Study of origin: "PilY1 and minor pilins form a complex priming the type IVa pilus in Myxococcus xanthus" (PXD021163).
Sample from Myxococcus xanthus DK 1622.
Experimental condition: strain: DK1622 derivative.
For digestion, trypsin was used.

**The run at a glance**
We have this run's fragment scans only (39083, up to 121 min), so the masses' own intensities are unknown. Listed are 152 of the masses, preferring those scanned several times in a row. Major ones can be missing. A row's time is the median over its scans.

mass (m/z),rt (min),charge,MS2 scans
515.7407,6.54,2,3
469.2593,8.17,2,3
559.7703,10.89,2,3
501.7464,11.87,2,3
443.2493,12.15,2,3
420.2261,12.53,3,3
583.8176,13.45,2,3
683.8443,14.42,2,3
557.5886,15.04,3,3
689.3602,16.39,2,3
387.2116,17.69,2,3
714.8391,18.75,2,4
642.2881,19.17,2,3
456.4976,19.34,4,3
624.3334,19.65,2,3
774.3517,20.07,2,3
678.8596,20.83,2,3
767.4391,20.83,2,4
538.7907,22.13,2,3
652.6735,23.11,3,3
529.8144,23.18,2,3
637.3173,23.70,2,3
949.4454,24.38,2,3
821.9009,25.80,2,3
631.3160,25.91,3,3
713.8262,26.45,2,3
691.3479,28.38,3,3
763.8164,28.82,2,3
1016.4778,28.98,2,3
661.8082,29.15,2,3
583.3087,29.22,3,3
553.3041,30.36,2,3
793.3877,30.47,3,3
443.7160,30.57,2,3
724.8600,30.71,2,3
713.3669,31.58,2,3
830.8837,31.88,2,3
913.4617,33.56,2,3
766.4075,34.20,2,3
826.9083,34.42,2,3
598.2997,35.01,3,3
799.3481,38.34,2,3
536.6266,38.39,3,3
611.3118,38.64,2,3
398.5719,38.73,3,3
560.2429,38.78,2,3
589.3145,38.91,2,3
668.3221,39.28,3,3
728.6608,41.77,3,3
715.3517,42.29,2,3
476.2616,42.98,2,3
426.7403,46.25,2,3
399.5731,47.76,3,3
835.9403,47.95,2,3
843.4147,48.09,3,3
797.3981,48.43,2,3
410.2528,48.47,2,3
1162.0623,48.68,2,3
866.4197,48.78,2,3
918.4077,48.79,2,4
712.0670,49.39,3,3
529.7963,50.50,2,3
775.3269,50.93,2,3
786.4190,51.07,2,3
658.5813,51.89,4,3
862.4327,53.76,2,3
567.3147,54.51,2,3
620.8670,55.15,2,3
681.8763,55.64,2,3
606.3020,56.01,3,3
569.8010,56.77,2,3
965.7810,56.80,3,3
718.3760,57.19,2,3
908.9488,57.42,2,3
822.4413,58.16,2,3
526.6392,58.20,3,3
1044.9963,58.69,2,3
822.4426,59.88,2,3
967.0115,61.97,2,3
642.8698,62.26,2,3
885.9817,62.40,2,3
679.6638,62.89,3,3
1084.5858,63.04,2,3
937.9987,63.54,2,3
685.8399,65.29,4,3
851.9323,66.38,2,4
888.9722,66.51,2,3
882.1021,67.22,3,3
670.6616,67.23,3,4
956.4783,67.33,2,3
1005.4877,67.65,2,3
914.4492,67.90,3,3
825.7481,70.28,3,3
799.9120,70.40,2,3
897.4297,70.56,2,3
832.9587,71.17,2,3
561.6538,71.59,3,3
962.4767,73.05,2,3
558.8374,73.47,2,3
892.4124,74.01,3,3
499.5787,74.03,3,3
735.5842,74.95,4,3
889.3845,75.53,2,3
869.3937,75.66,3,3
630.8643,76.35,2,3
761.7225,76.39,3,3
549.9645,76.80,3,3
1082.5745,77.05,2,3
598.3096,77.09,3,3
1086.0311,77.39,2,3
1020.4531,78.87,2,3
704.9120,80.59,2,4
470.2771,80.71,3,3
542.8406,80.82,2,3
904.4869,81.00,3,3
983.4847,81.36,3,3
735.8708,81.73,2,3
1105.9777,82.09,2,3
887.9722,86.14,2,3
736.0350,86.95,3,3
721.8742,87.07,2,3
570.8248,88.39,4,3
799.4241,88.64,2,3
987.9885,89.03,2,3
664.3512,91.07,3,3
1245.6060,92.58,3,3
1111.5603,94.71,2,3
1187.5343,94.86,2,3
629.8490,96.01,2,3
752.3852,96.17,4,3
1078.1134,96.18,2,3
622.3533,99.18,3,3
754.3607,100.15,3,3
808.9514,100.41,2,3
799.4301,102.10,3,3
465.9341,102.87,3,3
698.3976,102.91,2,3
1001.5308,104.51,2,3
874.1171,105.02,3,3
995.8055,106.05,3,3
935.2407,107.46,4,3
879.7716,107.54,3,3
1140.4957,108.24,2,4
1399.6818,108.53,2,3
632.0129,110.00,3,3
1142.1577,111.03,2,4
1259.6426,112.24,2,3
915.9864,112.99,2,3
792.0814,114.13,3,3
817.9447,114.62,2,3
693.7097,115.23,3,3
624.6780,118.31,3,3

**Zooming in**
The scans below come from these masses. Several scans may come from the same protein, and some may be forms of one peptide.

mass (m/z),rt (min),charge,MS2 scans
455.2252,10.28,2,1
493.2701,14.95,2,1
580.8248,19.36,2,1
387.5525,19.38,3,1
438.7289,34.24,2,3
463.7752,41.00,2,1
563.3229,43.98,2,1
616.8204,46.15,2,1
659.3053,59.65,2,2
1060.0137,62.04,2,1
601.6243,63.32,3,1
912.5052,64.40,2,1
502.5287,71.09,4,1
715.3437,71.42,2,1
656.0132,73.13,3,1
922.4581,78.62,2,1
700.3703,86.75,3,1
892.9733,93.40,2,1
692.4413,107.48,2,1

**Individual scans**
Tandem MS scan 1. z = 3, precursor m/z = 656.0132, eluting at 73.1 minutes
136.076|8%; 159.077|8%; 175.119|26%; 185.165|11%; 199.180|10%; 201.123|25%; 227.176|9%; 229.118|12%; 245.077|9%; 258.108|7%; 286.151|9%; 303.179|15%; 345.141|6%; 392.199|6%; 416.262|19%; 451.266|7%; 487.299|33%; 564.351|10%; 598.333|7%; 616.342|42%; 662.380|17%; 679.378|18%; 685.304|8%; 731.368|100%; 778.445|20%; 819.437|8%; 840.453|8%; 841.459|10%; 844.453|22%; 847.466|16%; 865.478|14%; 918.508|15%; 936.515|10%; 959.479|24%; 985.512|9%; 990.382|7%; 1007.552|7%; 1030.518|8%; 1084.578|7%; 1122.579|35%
Marked peaks: [(731.368, "y6"), (616.342, "y5"), (1122.579, "b11"), (487.299, "y4"), (175.119, "y1"), (201.123, "int VT"), (959.479, "y8"), (844.453, "y7"), (778.445, "b7"), (416.262, "y3"), (679.378, "b6"), (847.466, "b8-H2O"), (918.508, "b9-H2O"), (303.179, "y2"), (865.478, "b8"), (229.118, "int LD"), (185.165, "a2"), (936.515, "b9"), (564.351, "b5"), (245.077, "int DE"), (286.151, "y2-NH3"), (1030.518, "y9"), (159.077, "int SA"), (1007.552, "b10"), (258.108, "int AAD"), (451.266, "b4"), (598.333, "y5-H2O"), (345.141, "int SAAD")]
Putative peptide: LVTHLDVSAADIDEALQR, almost certain, 99%
From: L-allo-threonine aldolase (MXAN_1432, Q1DCD4)

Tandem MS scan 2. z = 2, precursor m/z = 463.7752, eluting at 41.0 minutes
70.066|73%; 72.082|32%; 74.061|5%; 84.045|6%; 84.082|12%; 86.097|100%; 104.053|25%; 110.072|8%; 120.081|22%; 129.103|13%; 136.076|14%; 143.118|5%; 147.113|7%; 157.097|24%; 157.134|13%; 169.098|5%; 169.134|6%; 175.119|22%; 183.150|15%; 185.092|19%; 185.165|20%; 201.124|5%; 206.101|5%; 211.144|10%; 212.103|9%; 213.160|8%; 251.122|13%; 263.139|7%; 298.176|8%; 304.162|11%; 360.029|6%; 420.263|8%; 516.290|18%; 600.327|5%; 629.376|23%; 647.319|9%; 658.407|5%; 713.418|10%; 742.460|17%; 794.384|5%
Marked peaks: [(86.097, "imm L/I"), (70.066, "imm P"), (157.097, "a2"), (629.376, "y5"), (175.119, "y1"), (185.092, "b2"), (516.290, "y4"), (742.460, "y6"), (183.150, "int PL-CO"), (211.144, "int PL"), (298.176, "b3"), (420.263, "y7^2+")]
Putative peptide: SPLLNINR, almost certain, 99%
From: nitrite reductase (cytochrome; ammonia-forming) (MXAN_2209, Q1DA92)

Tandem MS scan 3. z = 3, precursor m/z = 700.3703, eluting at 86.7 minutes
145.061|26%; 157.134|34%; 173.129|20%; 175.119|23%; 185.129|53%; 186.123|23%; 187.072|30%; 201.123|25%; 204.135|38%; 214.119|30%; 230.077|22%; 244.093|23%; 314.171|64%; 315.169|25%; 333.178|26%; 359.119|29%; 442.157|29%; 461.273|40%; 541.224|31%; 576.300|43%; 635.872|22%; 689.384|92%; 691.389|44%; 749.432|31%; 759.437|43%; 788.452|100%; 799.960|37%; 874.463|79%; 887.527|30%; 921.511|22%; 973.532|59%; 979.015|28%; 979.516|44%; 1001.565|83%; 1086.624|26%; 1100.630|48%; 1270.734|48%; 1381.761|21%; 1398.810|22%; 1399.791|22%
Marked peaks: [(788.452, "y7"), (689.384, "y6"), (1001.565, "y9"), (1270.734, "y12"), (1100.630, "y10"), (979.516, "y19^2+ iso1"), (691.389, "y13-NH3^2+"), (576.300, "y5"), (461.273, "y4"), (204.135, "y2"), (799.960, "y15^2+"), (749.432, "y14^2+"), (187.072, "int AN(+0.98)"), (887.527, "y8"), (214.119, "int VN"), (359.119, "int N(+0.98)GGE"), (979.015, "y19^2+"), (333.178, "y3"), (201.123, "int TV"), (315.169, "y3-H2O"), (186.123, "y2-H2O"), (244.093, "int AN(+0.98)G"), (1398.810, "y13"), (230.077, "int N(+0.98)GG"), (635.872, "y12^2+"), (921.511, "y18^2+"), (1381.761, "y13-NH3"), (173.129, "int TV-CO")]
Putative peptide: AAN(+0.98)GGETVQGLVNVVLDKEGK, almost certain, 98%
From: Transport energizing protein, ExbD/TolR family (MXAN_6484, Q1CYB7)

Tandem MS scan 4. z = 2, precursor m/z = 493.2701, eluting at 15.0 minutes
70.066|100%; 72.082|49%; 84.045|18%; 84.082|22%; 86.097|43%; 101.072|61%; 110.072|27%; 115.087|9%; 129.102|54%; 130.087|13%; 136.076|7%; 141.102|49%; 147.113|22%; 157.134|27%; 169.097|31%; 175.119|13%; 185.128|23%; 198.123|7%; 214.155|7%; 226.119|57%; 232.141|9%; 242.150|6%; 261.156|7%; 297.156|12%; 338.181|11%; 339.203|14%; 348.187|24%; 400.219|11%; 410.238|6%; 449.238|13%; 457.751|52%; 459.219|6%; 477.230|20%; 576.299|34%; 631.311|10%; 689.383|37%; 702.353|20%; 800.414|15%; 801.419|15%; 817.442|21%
Marked peaks: [(70.066, "imm P"), (101.072, "imm Q"), (226.119, "int PQ"), (129.102, "y1-H2O"), (457.751, "y8^2+"), (72.082, "imm V"), (141.102, "a2"), (86.097, "imm L/I"), (689.383, "y6"), (576.299, "y5"), (169.097, "b2"), (348.187, "y3"), (147.113, "y1"), (84.082, "imm K-NH3"), (817.442, "y7"), (477.230, "y4"), (84.045, "imm E-H2O"), (801.419, "y7-NH3 iso1"), (800.414, "y7-NH3"), (339.203, "int PQI"), (449.238, "y8-NH3^2+"), (130.087, "y1-NH3"), (297.156, "b3"), (400.219, "y7-H2O^2+"), (198.123, "int PQ-CO"), (214.155, "int QI-CO"), (261.156, "y2"), (459.219, "y4-H2O"), (242.150, "int QI"), (410.238, "b4")]
Putative peptide: APQIVESNK, almost certain, 99%
From: Antibiotic biosynthesis protein (MXAN_3488, Q1D6P0)

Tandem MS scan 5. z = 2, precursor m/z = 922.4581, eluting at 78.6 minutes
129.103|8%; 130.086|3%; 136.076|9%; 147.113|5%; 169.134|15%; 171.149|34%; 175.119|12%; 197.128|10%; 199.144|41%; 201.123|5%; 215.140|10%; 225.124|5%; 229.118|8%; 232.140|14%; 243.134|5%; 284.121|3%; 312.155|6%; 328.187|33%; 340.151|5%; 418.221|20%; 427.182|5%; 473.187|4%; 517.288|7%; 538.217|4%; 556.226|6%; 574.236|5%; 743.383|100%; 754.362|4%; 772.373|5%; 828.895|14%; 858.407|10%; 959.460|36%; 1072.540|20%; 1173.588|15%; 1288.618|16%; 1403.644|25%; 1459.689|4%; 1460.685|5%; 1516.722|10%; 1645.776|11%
Marked peaks: [(743.383, "y6"), (199.144, "b2"), (959.460, "y8"), (171.149, "a2"), (328.187, "b3"), (1403.644, "y12"), (418.221, "y3"), (1072.540, "y9"), (1288.618, "y11"), (1173.588, "y10"), (232.140, "y2"), (175.119, "y1"), (1645.776, "y14"), (1516.722, "y13"), (197.128, "int TI-H2O"), (215.140, "int TI"), (858.407, "y7"), (229.118, "int VE"), (517.288, "y4"), (243.134, "int EL"), (201.123, "int VE-CO"), (772.373, "b7"), (225.124, "int EL-H2O"), (754.362, "b7-H2O"), (473.187, "int ELDD")]
Putative peptide: VVELDDTITDPEVWGR, almost certain, 99%
From: nitrite reductase (cytochrome; ammonia-forming) (MXAN_2209, Q1DA92)

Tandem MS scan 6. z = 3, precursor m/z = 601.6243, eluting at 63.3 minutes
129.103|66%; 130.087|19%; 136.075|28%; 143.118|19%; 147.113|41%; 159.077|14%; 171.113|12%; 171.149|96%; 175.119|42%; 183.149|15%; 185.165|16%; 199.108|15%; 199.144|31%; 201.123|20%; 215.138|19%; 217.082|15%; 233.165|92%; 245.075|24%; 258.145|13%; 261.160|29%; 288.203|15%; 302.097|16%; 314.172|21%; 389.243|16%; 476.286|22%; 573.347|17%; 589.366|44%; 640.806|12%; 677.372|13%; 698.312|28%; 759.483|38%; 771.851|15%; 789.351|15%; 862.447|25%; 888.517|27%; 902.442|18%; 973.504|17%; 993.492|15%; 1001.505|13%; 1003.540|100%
Marked peaks: [(233.165, "a2"), (129.103, "y1-H2O"), (147.113, "y1"), (261.160, "b2"), (698.312, "y12^2+"), (862.447, "y7"), (130.087, "y1-NH3"), (389.243, "y3"), (993.492, "y8"), (771.851, "y13^2+"), (258.145, "y2-H2O"), (640.806, "y11^2+")]
Putative peptide: LFFDGTEMTEKDLEK, almost certain, 99%
From: Transport energizing protein, ExbD/TolR family (MXAN_6484, Q1CYB7)

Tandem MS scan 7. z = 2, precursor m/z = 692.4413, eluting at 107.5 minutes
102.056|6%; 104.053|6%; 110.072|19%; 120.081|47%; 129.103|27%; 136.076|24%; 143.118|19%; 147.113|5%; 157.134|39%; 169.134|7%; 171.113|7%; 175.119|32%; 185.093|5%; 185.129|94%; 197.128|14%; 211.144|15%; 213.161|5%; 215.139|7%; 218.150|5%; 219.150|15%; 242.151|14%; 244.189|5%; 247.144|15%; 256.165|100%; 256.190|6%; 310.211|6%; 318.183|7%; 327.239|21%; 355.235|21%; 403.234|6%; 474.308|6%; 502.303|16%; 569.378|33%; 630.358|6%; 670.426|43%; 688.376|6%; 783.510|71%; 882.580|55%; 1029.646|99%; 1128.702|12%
Marked peaks: [(256.165, "b3"), (1029.646, "y9"), (185.129, "b2"), (783.510, "y7"), (882.580, "y8"), (120.081, "imm F"), (670.426, "y6"), (157.134, "a2"), (569.378, "y5"), (175.119, "y1"), (327.239, "a4"), (355.235, "b4"), (143.118, "int AV-CO"), (502.303, "b5"), (219.150, "int VF-CO"), (211.144, "int PL"), (247.144, "int VF"), (242.151, "int AAV"), (197.128, "int LT-H2O"), (215.139, "int LT"), (171.113, "int AV"), (318.183, "int AVF"), (474.308, "a5"), (213.161, "int VL")]
Putative peptide: LAAVFVLTPLIAR, almost certain, 99%
From: DUF1279 domain-containing protein (MXAN_0367, Q1DFD2)

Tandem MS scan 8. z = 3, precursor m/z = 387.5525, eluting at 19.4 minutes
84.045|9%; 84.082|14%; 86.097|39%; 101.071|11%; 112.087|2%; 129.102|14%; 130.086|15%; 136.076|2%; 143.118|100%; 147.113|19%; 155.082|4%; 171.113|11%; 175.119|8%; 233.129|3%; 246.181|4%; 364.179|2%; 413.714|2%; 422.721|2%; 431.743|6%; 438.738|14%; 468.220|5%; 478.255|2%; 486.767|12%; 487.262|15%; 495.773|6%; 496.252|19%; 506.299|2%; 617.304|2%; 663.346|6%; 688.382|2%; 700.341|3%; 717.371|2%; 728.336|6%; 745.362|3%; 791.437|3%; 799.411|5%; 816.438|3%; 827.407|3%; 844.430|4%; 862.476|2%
Marked peaks: [(143.118, "a2"), (86.097, "imm L/I"), (147.113, "y1"), (130.086, "y1-NH3"), (487.262, "y8-NH3^2+"), (84.082, "imm K-NH3"), (129.102, "y1-H2O"), (486.767, "y8-H2O^2+"), (171.113, "b2"), (101.071, "imm Q"), (84.045, "imm E-H2O"), (431.743, "y7^2+"), (495.773, "y8^2+"), (246.181, "y2"), (791.437, "y6"), (136.076, "imm Y"), (506.299, "y4"), (862.476, "y7"), (112.087, "imm R-NH3")]
Putative peptide: GIQAERPYVK, almost certain, 99%
From: Antibiotic biosynthesis protein (MXAN_3488, Q1D6P0)

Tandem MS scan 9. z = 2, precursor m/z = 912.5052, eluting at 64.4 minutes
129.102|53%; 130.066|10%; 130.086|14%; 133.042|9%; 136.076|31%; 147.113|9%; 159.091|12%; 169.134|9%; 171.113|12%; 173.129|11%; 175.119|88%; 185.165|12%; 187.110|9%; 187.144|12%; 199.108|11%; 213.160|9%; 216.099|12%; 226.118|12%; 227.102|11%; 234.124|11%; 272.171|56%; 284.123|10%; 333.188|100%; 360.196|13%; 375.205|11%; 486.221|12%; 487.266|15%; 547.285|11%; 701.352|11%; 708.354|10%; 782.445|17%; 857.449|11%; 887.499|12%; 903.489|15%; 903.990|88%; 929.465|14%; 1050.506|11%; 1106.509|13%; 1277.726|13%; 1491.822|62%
Marked peaks: [(333.188, "y3"), (175.119, "y1"), (903.990, "precursor-NH3^2+"), (1491.822, "b15"), (782.445, "b8"), (903.489, "precursor-H2O^2+"), (929.465, "y9"), (1277.726, "b13"), (171.113, "int GL"), (547.285, "y5")]
Putative peptide: RLAAGLAELPGVEVDASR, more likely than not, 80%
From: L-allo-threonine aldolase (MXAN_1432, Q1DCD4), if the peptide is right

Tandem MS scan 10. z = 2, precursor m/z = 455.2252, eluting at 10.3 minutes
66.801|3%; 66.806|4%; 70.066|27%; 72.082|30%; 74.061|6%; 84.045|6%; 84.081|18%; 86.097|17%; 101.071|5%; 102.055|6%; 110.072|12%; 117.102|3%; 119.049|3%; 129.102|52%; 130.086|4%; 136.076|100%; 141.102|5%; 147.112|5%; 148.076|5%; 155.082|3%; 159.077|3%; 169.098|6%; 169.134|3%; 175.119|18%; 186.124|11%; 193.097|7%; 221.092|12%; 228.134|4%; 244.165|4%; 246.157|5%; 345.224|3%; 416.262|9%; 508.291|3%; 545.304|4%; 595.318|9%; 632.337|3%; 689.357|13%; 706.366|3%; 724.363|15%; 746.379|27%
Marked peaks: [(136.076, "imm Y"), (72.082, "imm V"), (746.379, "y8"), (175.119, "y1"), (689.357, "y7"), (221.092, "b2"), (416.262, "y4"), (193.097, "a2"), (84.045, "imm E-H2O"), (102.055, "imm E"), (246.157, "y2"), (545.304, "y5"), (345.224, "y3"), (632.337, "y6")]
Putative peptide: YGGSEAVAR, almost certain, 99%
From: nitrite reductase (cytochrome; ammonia-forming) (MXAN_2209, Q1DA92)

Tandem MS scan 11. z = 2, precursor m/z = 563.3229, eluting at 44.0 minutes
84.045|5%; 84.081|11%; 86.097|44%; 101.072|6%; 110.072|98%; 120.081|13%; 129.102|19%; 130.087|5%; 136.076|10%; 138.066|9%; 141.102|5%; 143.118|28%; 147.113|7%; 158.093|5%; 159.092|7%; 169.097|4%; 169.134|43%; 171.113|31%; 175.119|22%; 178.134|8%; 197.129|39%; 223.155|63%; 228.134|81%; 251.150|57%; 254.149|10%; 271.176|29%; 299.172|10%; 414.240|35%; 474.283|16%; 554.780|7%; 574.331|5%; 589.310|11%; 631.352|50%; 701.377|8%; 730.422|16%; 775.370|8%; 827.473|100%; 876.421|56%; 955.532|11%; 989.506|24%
Marked peaks: [(827.473, "y9"), (228.134, "b3"), (631.352, "y7"), (86.097, "imm L/I"), (169.134, "int PV-CO"), (197.129, "int PV"), (414.240, "y9^2+"), (171.113, "b2"), (271.176, "a4"), (143.118, "a2"), (175.119, "y1"), (730.422, "y8"), (955.532, "y11"), (299.172, "b4"), (254.149, "int PVG"), (158.093, "y1-NH3"), (574.331, "y6"), (141.102, "int AP-CO"), (169.097, "int AP")]
Putative peptide: GLGAPVGSALAGR, almost certain, 99%
From: L-allo-threonine aldolase (MXAN_1432, Q1DCD4)
Likely also present: HLTADDLWR, 2+, precursor 563.79. Ions: b2 251.150, y3 474.283, y4 589.310, y6 775.370, y7 876.421, y8 989.506

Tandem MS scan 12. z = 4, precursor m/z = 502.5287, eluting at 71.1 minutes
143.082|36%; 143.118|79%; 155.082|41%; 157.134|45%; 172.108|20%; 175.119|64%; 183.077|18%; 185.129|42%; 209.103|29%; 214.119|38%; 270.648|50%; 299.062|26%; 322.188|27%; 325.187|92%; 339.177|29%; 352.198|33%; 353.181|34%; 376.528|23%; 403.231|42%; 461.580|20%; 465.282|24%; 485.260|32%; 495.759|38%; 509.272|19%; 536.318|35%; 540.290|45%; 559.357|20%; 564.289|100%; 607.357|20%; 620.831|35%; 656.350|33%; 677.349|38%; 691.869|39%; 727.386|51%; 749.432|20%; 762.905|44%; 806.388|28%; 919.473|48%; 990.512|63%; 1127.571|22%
Marked peaks: [(564.289, "y9^2+"), (175.119, "y1"), (990.512, "y8"), (727.386, "y13^2+"), (270.648, "y4^2+"), (919.473, "y7"), (540.290, "y4"), (157.134, "int LA-CO"), (762.905, "y14^2+"), (185.129, "int LA"), (403.231, "y3"), (691.869, "y12^2+"), (495.759, "y8^2+"), (214.119, "int AAA"), (677.349, "y5"), (143.082, "int AA"), (620.831, "y10^2+"), (536.318, "b6-H2O"), (353.181, "b4-NH3"), (656.350, "y11^2+"), (352.198, "b4-H2O"), (485.260, "y13^3+"), (209.103, "int HA"), (339.177, "y5^2+"), (806.388, "y6"), (322.188, "int ALH"), (465.282, "b5-H2O"), (376.528, "y9^3+"), (1127.571, "y9"), (749.432, "b9-H2O"), (461.580, "y12^3+"), (607.357, "b7-H2O"), (172.108, "a2"), (183.077, "b2-NH3")]
Putative peptide: QAGILAAAALHALEHHVER, almost certain, 99%
From: L-allo-threonine aldolase (MXAN_1432, Q1DCD4)

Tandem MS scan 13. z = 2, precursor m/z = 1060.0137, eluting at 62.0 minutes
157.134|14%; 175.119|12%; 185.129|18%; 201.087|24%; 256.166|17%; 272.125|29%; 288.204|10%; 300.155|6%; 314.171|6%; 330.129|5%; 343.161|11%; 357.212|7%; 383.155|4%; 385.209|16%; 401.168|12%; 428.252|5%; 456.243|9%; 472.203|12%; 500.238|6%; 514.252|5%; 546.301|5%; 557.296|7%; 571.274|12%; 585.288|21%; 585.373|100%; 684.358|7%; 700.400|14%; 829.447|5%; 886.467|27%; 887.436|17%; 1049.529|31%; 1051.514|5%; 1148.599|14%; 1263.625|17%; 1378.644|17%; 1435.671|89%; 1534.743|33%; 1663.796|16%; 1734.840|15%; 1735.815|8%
Marked peaks: [(585.373, "y5"), (1435.671, "y13"), (1534.743, "y14"), (1049.529, "y9"), (272.125, "int AEA"), (886.467, "y8"), (201.087, "int AE"), (585.288, "b6"), (185.129, "b2"), (1378.644, "y12"), (256.166, "b3"), (1263.625, "y11"), (1663.796, "y15"), (385.209, "b4"), (157.134, "a2"), (700.400, "y6"), (1148.599, "y10"), (401.168, "int AEAE"), (175.119, "y1"), (288.204, "y2"), (456.243, "b5"), (684.358, "b7"), (557.296, "a6"), (357.212, "a4"), (300.155, "int AEV"), (314.171, "int IAE"), (330.129, "int EAE"), (428.252, "a5"), (829.447, "y7")]
Putative peptide: AIAEAEVGDDVYGEDPTVLR, almost certain, 99%
From: L-allo-threonine aldolase (MXAN_1432, Q1DCD4)

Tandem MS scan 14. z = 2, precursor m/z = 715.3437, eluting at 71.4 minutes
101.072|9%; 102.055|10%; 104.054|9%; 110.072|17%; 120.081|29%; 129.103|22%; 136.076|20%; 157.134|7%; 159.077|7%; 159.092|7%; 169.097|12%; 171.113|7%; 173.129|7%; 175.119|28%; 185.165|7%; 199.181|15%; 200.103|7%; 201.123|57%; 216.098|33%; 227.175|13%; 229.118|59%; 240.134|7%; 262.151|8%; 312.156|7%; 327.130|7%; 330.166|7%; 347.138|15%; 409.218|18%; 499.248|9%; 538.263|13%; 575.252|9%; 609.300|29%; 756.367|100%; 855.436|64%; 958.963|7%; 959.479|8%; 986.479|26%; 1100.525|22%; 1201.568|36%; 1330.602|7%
Marked peaks: [(756.367, "y6"), (855.436, "y7"), (229.118, "b2"), (201.123, "a2"), (1201.568, "y10"), (216.098, "int TN"), (609.300, "y5"), (120.081, "imm F"), (175.119, "y1"), (986.479, "y8"), (1100.525, "y9"), (409.218, "y3"), (347.138, "int TNM"), (538.263, "y4"), (102.055, "imm E"), (575.252, "b5"), (104.054, "imm M"), (262.151, "y2"), (312.156, "b3-H2O"), (330.166, "b3"), (1330.602, "y11")]
Putative peptide: VETNMVFAEFSR, almost certain, 99%
From: L-allo-threonine aldolase (MXAN_1432, Q1DCD4)

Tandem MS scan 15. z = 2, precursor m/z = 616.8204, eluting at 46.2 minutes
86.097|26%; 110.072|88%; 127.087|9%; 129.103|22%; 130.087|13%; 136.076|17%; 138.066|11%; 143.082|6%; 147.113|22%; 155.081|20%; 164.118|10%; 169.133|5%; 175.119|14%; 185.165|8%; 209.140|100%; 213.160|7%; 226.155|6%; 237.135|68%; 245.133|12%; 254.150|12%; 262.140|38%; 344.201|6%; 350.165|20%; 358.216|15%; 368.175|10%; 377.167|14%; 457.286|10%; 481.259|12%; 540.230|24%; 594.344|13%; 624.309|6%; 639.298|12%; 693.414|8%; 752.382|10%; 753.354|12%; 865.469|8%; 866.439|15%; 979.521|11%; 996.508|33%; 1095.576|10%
Marked peaks: [(209.140, "a2"), (110.072, "imm H"), (237.135, "b2"), (262.140, "y2"), (996.508, "y8"), (86.097, "imm L/I"), (540.230, "y4"), (129.103, "y1-H2O"), (147.113, "y1"), (350.165, "b3-H2O"), (136.076, "imm Y"), (358.216, "int MIL"), (377.167, "y3"), (130.087, "y1-NH3"), (594.344, "b5"), (639.298, "y5"), (481.259, "b4"), (245.133, "int MI"), (752.382, "y6"), (368.175, "b3"), (457.286, "int VMIL"), (1095.576, "y9"), (185.165, "int LV-CO"), (693.414, "b6"), (865.469, "y7"), (213.160, "int LV"), (344.201, "int VMI")]
Putative peptide: HVMILVYDDK, almost certain, 99%
From: Antibiotic biosynthesis protein (MXAN_3488, Q1D6P0)

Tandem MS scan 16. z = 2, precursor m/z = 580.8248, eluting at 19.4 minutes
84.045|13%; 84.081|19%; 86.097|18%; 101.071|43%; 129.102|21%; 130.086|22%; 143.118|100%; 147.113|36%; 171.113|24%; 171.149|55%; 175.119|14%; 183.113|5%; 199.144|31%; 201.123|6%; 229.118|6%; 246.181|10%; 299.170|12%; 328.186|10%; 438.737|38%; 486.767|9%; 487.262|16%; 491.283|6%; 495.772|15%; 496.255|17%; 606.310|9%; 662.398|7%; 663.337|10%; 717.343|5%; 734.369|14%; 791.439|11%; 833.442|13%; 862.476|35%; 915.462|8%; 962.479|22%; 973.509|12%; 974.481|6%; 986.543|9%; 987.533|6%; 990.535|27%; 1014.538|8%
The same neutral mass as scan 8, at another charge and at about the same time. Shared peaks include that scan's b2, y1, y2, y6, y7 and y8^2+.
Marked peaks: [(143.118, "a2"), (101.071, "imm Q"), (147.113, "y1"), (862.476, "y7"), (990.535, "y8"), (171.113, "b2"), (130.086, "y1-NH3"), (129.102, "y1-H2O"), (84.081, "imm K-NH3"), (86.097, "imm L/I"), (487.262, "y8-NH3^2+"), (495.772, "y8^2+"), (84.045, "imm E-H2O"), (299.170, "b3"), (973.509, "y8-NH3"), (791.439, "y6"), (246.181, "y2"), (986.543, "a9"), (486.767, "y8-H2O^2+"), (1014.538, "b9"), (915.462, "b8"), (662.398, "y5")]
Putative peptide: GIQAERPYVK, almost certain, 99%
From: Antibiotic biosynthesis protein (MXAN_3488, Q1D6P0)
Likely also present: VVEVQDSSAVK, 2+, precursor 580.81. Ions: b2 199.144, b3 328.186, y5 491.283, y6 606.310, y7 734.369, y9 962.479

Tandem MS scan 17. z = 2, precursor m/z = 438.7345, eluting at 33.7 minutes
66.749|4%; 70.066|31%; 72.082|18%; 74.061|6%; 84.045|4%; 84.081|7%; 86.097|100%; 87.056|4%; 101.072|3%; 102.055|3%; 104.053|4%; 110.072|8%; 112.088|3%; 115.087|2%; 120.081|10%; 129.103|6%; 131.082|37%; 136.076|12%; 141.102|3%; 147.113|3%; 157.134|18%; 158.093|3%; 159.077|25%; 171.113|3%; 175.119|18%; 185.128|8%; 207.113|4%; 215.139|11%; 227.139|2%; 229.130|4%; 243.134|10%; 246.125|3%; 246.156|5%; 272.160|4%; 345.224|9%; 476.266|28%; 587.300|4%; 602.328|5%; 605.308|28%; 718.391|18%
Marked peaks: [(86.097, "imm L/I"), (131.082, "a2"), (605.308, "y5"), (476.266, "y4"), (159.077, "b2"), (718.391, "y6"), (72.082, "imm V"), (157.134, "int AL-CO"), (175.119, "y1"), (215.139, "int LE-CO"), (243.134, "int LE"), (345.224, "y3"), (185.128, "int AL"), (246.156, "y2"), (84.045, "imm E-H2O"), (587.300, "y5-H2O"), (104.053, "imm M"), (272.160, "b3"), (229.130, "y2-NH3"), (102.055, "imm E"), (171.113, "int VA"), (158.093, "y1-NH3"), (112.088, "imm R-NH3")]
Putative peptide: SALEMVAR, almost certain, 99%
From: L-allo-threonine aldolase (MXAN_1432, Q1DCD4)

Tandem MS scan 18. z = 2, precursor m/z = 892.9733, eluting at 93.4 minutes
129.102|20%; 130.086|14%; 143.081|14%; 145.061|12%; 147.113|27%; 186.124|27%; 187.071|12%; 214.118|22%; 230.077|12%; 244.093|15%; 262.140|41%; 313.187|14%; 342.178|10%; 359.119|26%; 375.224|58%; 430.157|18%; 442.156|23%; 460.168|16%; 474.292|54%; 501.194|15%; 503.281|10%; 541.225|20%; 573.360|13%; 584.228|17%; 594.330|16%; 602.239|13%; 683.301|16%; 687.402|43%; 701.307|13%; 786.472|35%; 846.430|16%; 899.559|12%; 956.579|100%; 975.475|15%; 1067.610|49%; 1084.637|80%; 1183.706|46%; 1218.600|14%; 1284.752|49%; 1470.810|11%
Relative to scan 3, the neutral mass is about 314.16 Da lighter. Moved by the same mass: scan 3's y4 to 147.113 (y1 here), y5 to 262.140 (y2 here), y6 to 375.224 (y3 here), y7 to 474.292 (y4 here), y8 to 573.360 (y5 here).
Marked peaks: [(956.579, "y9"), (1084.637, "y10"), (375.224, "y3"), (474.292, "y4"), (1284.752, "y12"), (1067.610, "y10-NH3"), (1183.706, "y11"), (687.402, "y6"), (262.140, "y2"), (786.472, "y7"), (147.113, "y1"), (186.124, "int VN-CO"), (359.119, "int N(+0.98)GGE"), (214.118, "int VN"), (129.102, "y1-H2O"), (584.228, "b7-H2O"), (683.301, "b8-H2O"), (501.194, "b6"), (244.093, "int AN(+0.98)G"), (143.081, "b2"), (313.187, "int VNV"), (130.086, "y1-NH3"), (701.307, "b8"), (602.239, "b7"), (573.360, "y5"), (187.071, "int AN(+0.98)"), (899.559, "y8"), (230.077, "int N(+0.98)GG"), (1470.810, "y14")]
Putative peptide: AAN(+0.98)GGETVQGLVNVVLDK, highly likely, 95%
From: Transport energizing protein, ExbD/TolR family (MXAN_6484, Q1CYB7)

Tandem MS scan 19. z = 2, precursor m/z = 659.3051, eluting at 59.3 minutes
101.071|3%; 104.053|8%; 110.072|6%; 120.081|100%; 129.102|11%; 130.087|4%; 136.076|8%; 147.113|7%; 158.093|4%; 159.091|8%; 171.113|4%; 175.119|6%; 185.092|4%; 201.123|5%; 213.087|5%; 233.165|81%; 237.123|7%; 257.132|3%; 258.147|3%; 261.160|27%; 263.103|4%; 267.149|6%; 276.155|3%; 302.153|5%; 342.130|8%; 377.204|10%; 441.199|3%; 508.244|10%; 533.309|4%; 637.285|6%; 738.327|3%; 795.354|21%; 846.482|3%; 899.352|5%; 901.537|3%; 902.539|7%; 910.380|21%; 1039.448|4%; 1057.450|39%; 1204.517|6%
Compared with scan 6, this peptide measures about 485.26 Da lighter. Shared peaks include scan 6's b2 and y1. Moved by the same mass: scan 6's y8 to 508.244 (y4 here).
Marked peaks: [(120.081, "imm F"), (233.165, "a2"), (1057.450, "y9"), (261.160, "b2"), (910.380, "y8"), (795.354, "y7"), (129.102, "y1-H2O"), (377.204, "y3"), (508.244, "y4"), (104.053, "imm M"), (147.113, "y1"), (1204.517, "y10"), (637.285, "y5"), (263.103, "int FD"), (130.087, "y1-NH3"), (1039.448, "y9-H2O"), (738.327, "y6"), (276.155, "y2"), (258.147, "y2-H2O")]
Putative peptide: LFFDGTEMTEK, almost certain, 99%
From: Transport energizing protein, ExbD/TolR family (MXAN_6484, Q1CYB7)

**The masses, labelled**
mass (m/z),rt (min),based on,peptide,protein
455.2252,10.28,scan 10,YGGSEAVAR,nitrite reductase (cytochrome; ammonia-forming) (Q1DA92)
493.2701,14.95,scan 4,APQIVESNK,Antibiotic biosynthesis protein (Q1D6P0)
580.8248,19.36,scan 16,GIQAERPYVK,Antibiotic biosynthesis protein (Q1D6P0)
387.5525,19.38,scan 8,GIQAERPYVK,Antibiotic biosynthesis protein (Q1D6P0)
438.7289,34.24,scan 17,SALEMVAR,L-allo-threonine aldolase (Q1DCD4)
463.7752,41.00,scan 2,SPLLNINR,nitrite reductase (cytochrome; ammonia-forming) (Q1DA92)
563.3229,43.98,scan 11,GLGAPVGSALAGR,L-allo-threonine aldolase (Q1DCD4)
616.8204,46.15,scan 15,HVMILVYDDK,Antibiotic biosynthesis protein (Q1D6P0)
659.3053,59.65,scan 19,LFFDGTEMTEK,"Transport energizing protein, ExbD/TolR family (Q1CYB7)"
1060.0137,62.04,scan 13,AIAEAEVGDDVYGEDPTVLR,L-allo-threonine aldolase (Q1DCD4)
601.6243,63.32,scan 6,LFFDGTEMTEKDLEK,"Transport energizing protein, ExbD/TolR family (Q1CYB7)"
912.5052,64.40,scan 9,RLAAGLAELPGVEVDASR (uncertain),"L-allo-threonine aldolase (Q1DCD4), if the peptide is right"
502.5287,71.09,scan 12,QAGILAAAALHALEHHVER,L-allo-threonine aldolase (Q1DCD4)
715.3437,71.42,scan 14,VETNMVFAEFSR,L-allo-threonine aldolase (Q1DCD4)
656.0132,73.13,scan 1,LVTHLDVSAADIDEALQR,L-allo-threonine aldolase (Q1DCD4)
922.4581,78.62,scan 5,VVELDDTITDPEVWGR,nitrite reductase (cytochrome; ammonia-forming) (Q1DA92)
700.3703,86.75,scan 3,AAN(+0.98)GGETVQGLVNVVLDKEGK,"Transport energizing protein, ExbD/TolR family (Q1CYB7)"
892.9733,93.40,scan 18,AAN(+0.98)GGETVQGLVNVVLDK,"Transport energizing protein, ExbD/TolR family (Q1CYB7)"
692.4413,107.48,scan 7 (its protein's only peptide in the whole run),LAAVFVLTPLIAR,DUF1279 domain-containing protein (Q1DFD2) (rests on one peptide)

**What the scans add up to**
- Scans 1, 11, 12, 13, 14 and 17: 6 peptides of L-allo-threonine aldolase (MXAN_1432, Q1DCD4). These scans cover residues 21-40, 202-214, 234-252, 280-299 and 318-335 of its 341 residues. Scan 9 may belong here too.
- Scans 2, 5 and 10: 3 peptides of nitrite reductase (cytochrome; ammonia-forming) (MXAN_2209, Q1DA92). These scans cover residues 51-66, 86-94 and 346-353 of its 494 residues.
- Scans 3, 6, 18 and 19: 4 peptides of Transport energizing protein, ExbD/TolR family (MXAN_6484, Q1CYB7). These scans cover residues 50-85 of its 144 residues.
- Scans 4, 8, 15 and 16: 3 peptides of Antibiotic biosynthesis protein (MXAN_3488, Q1D6P0). These scans cover residues 487-505 and 514-523 of its 529 residues.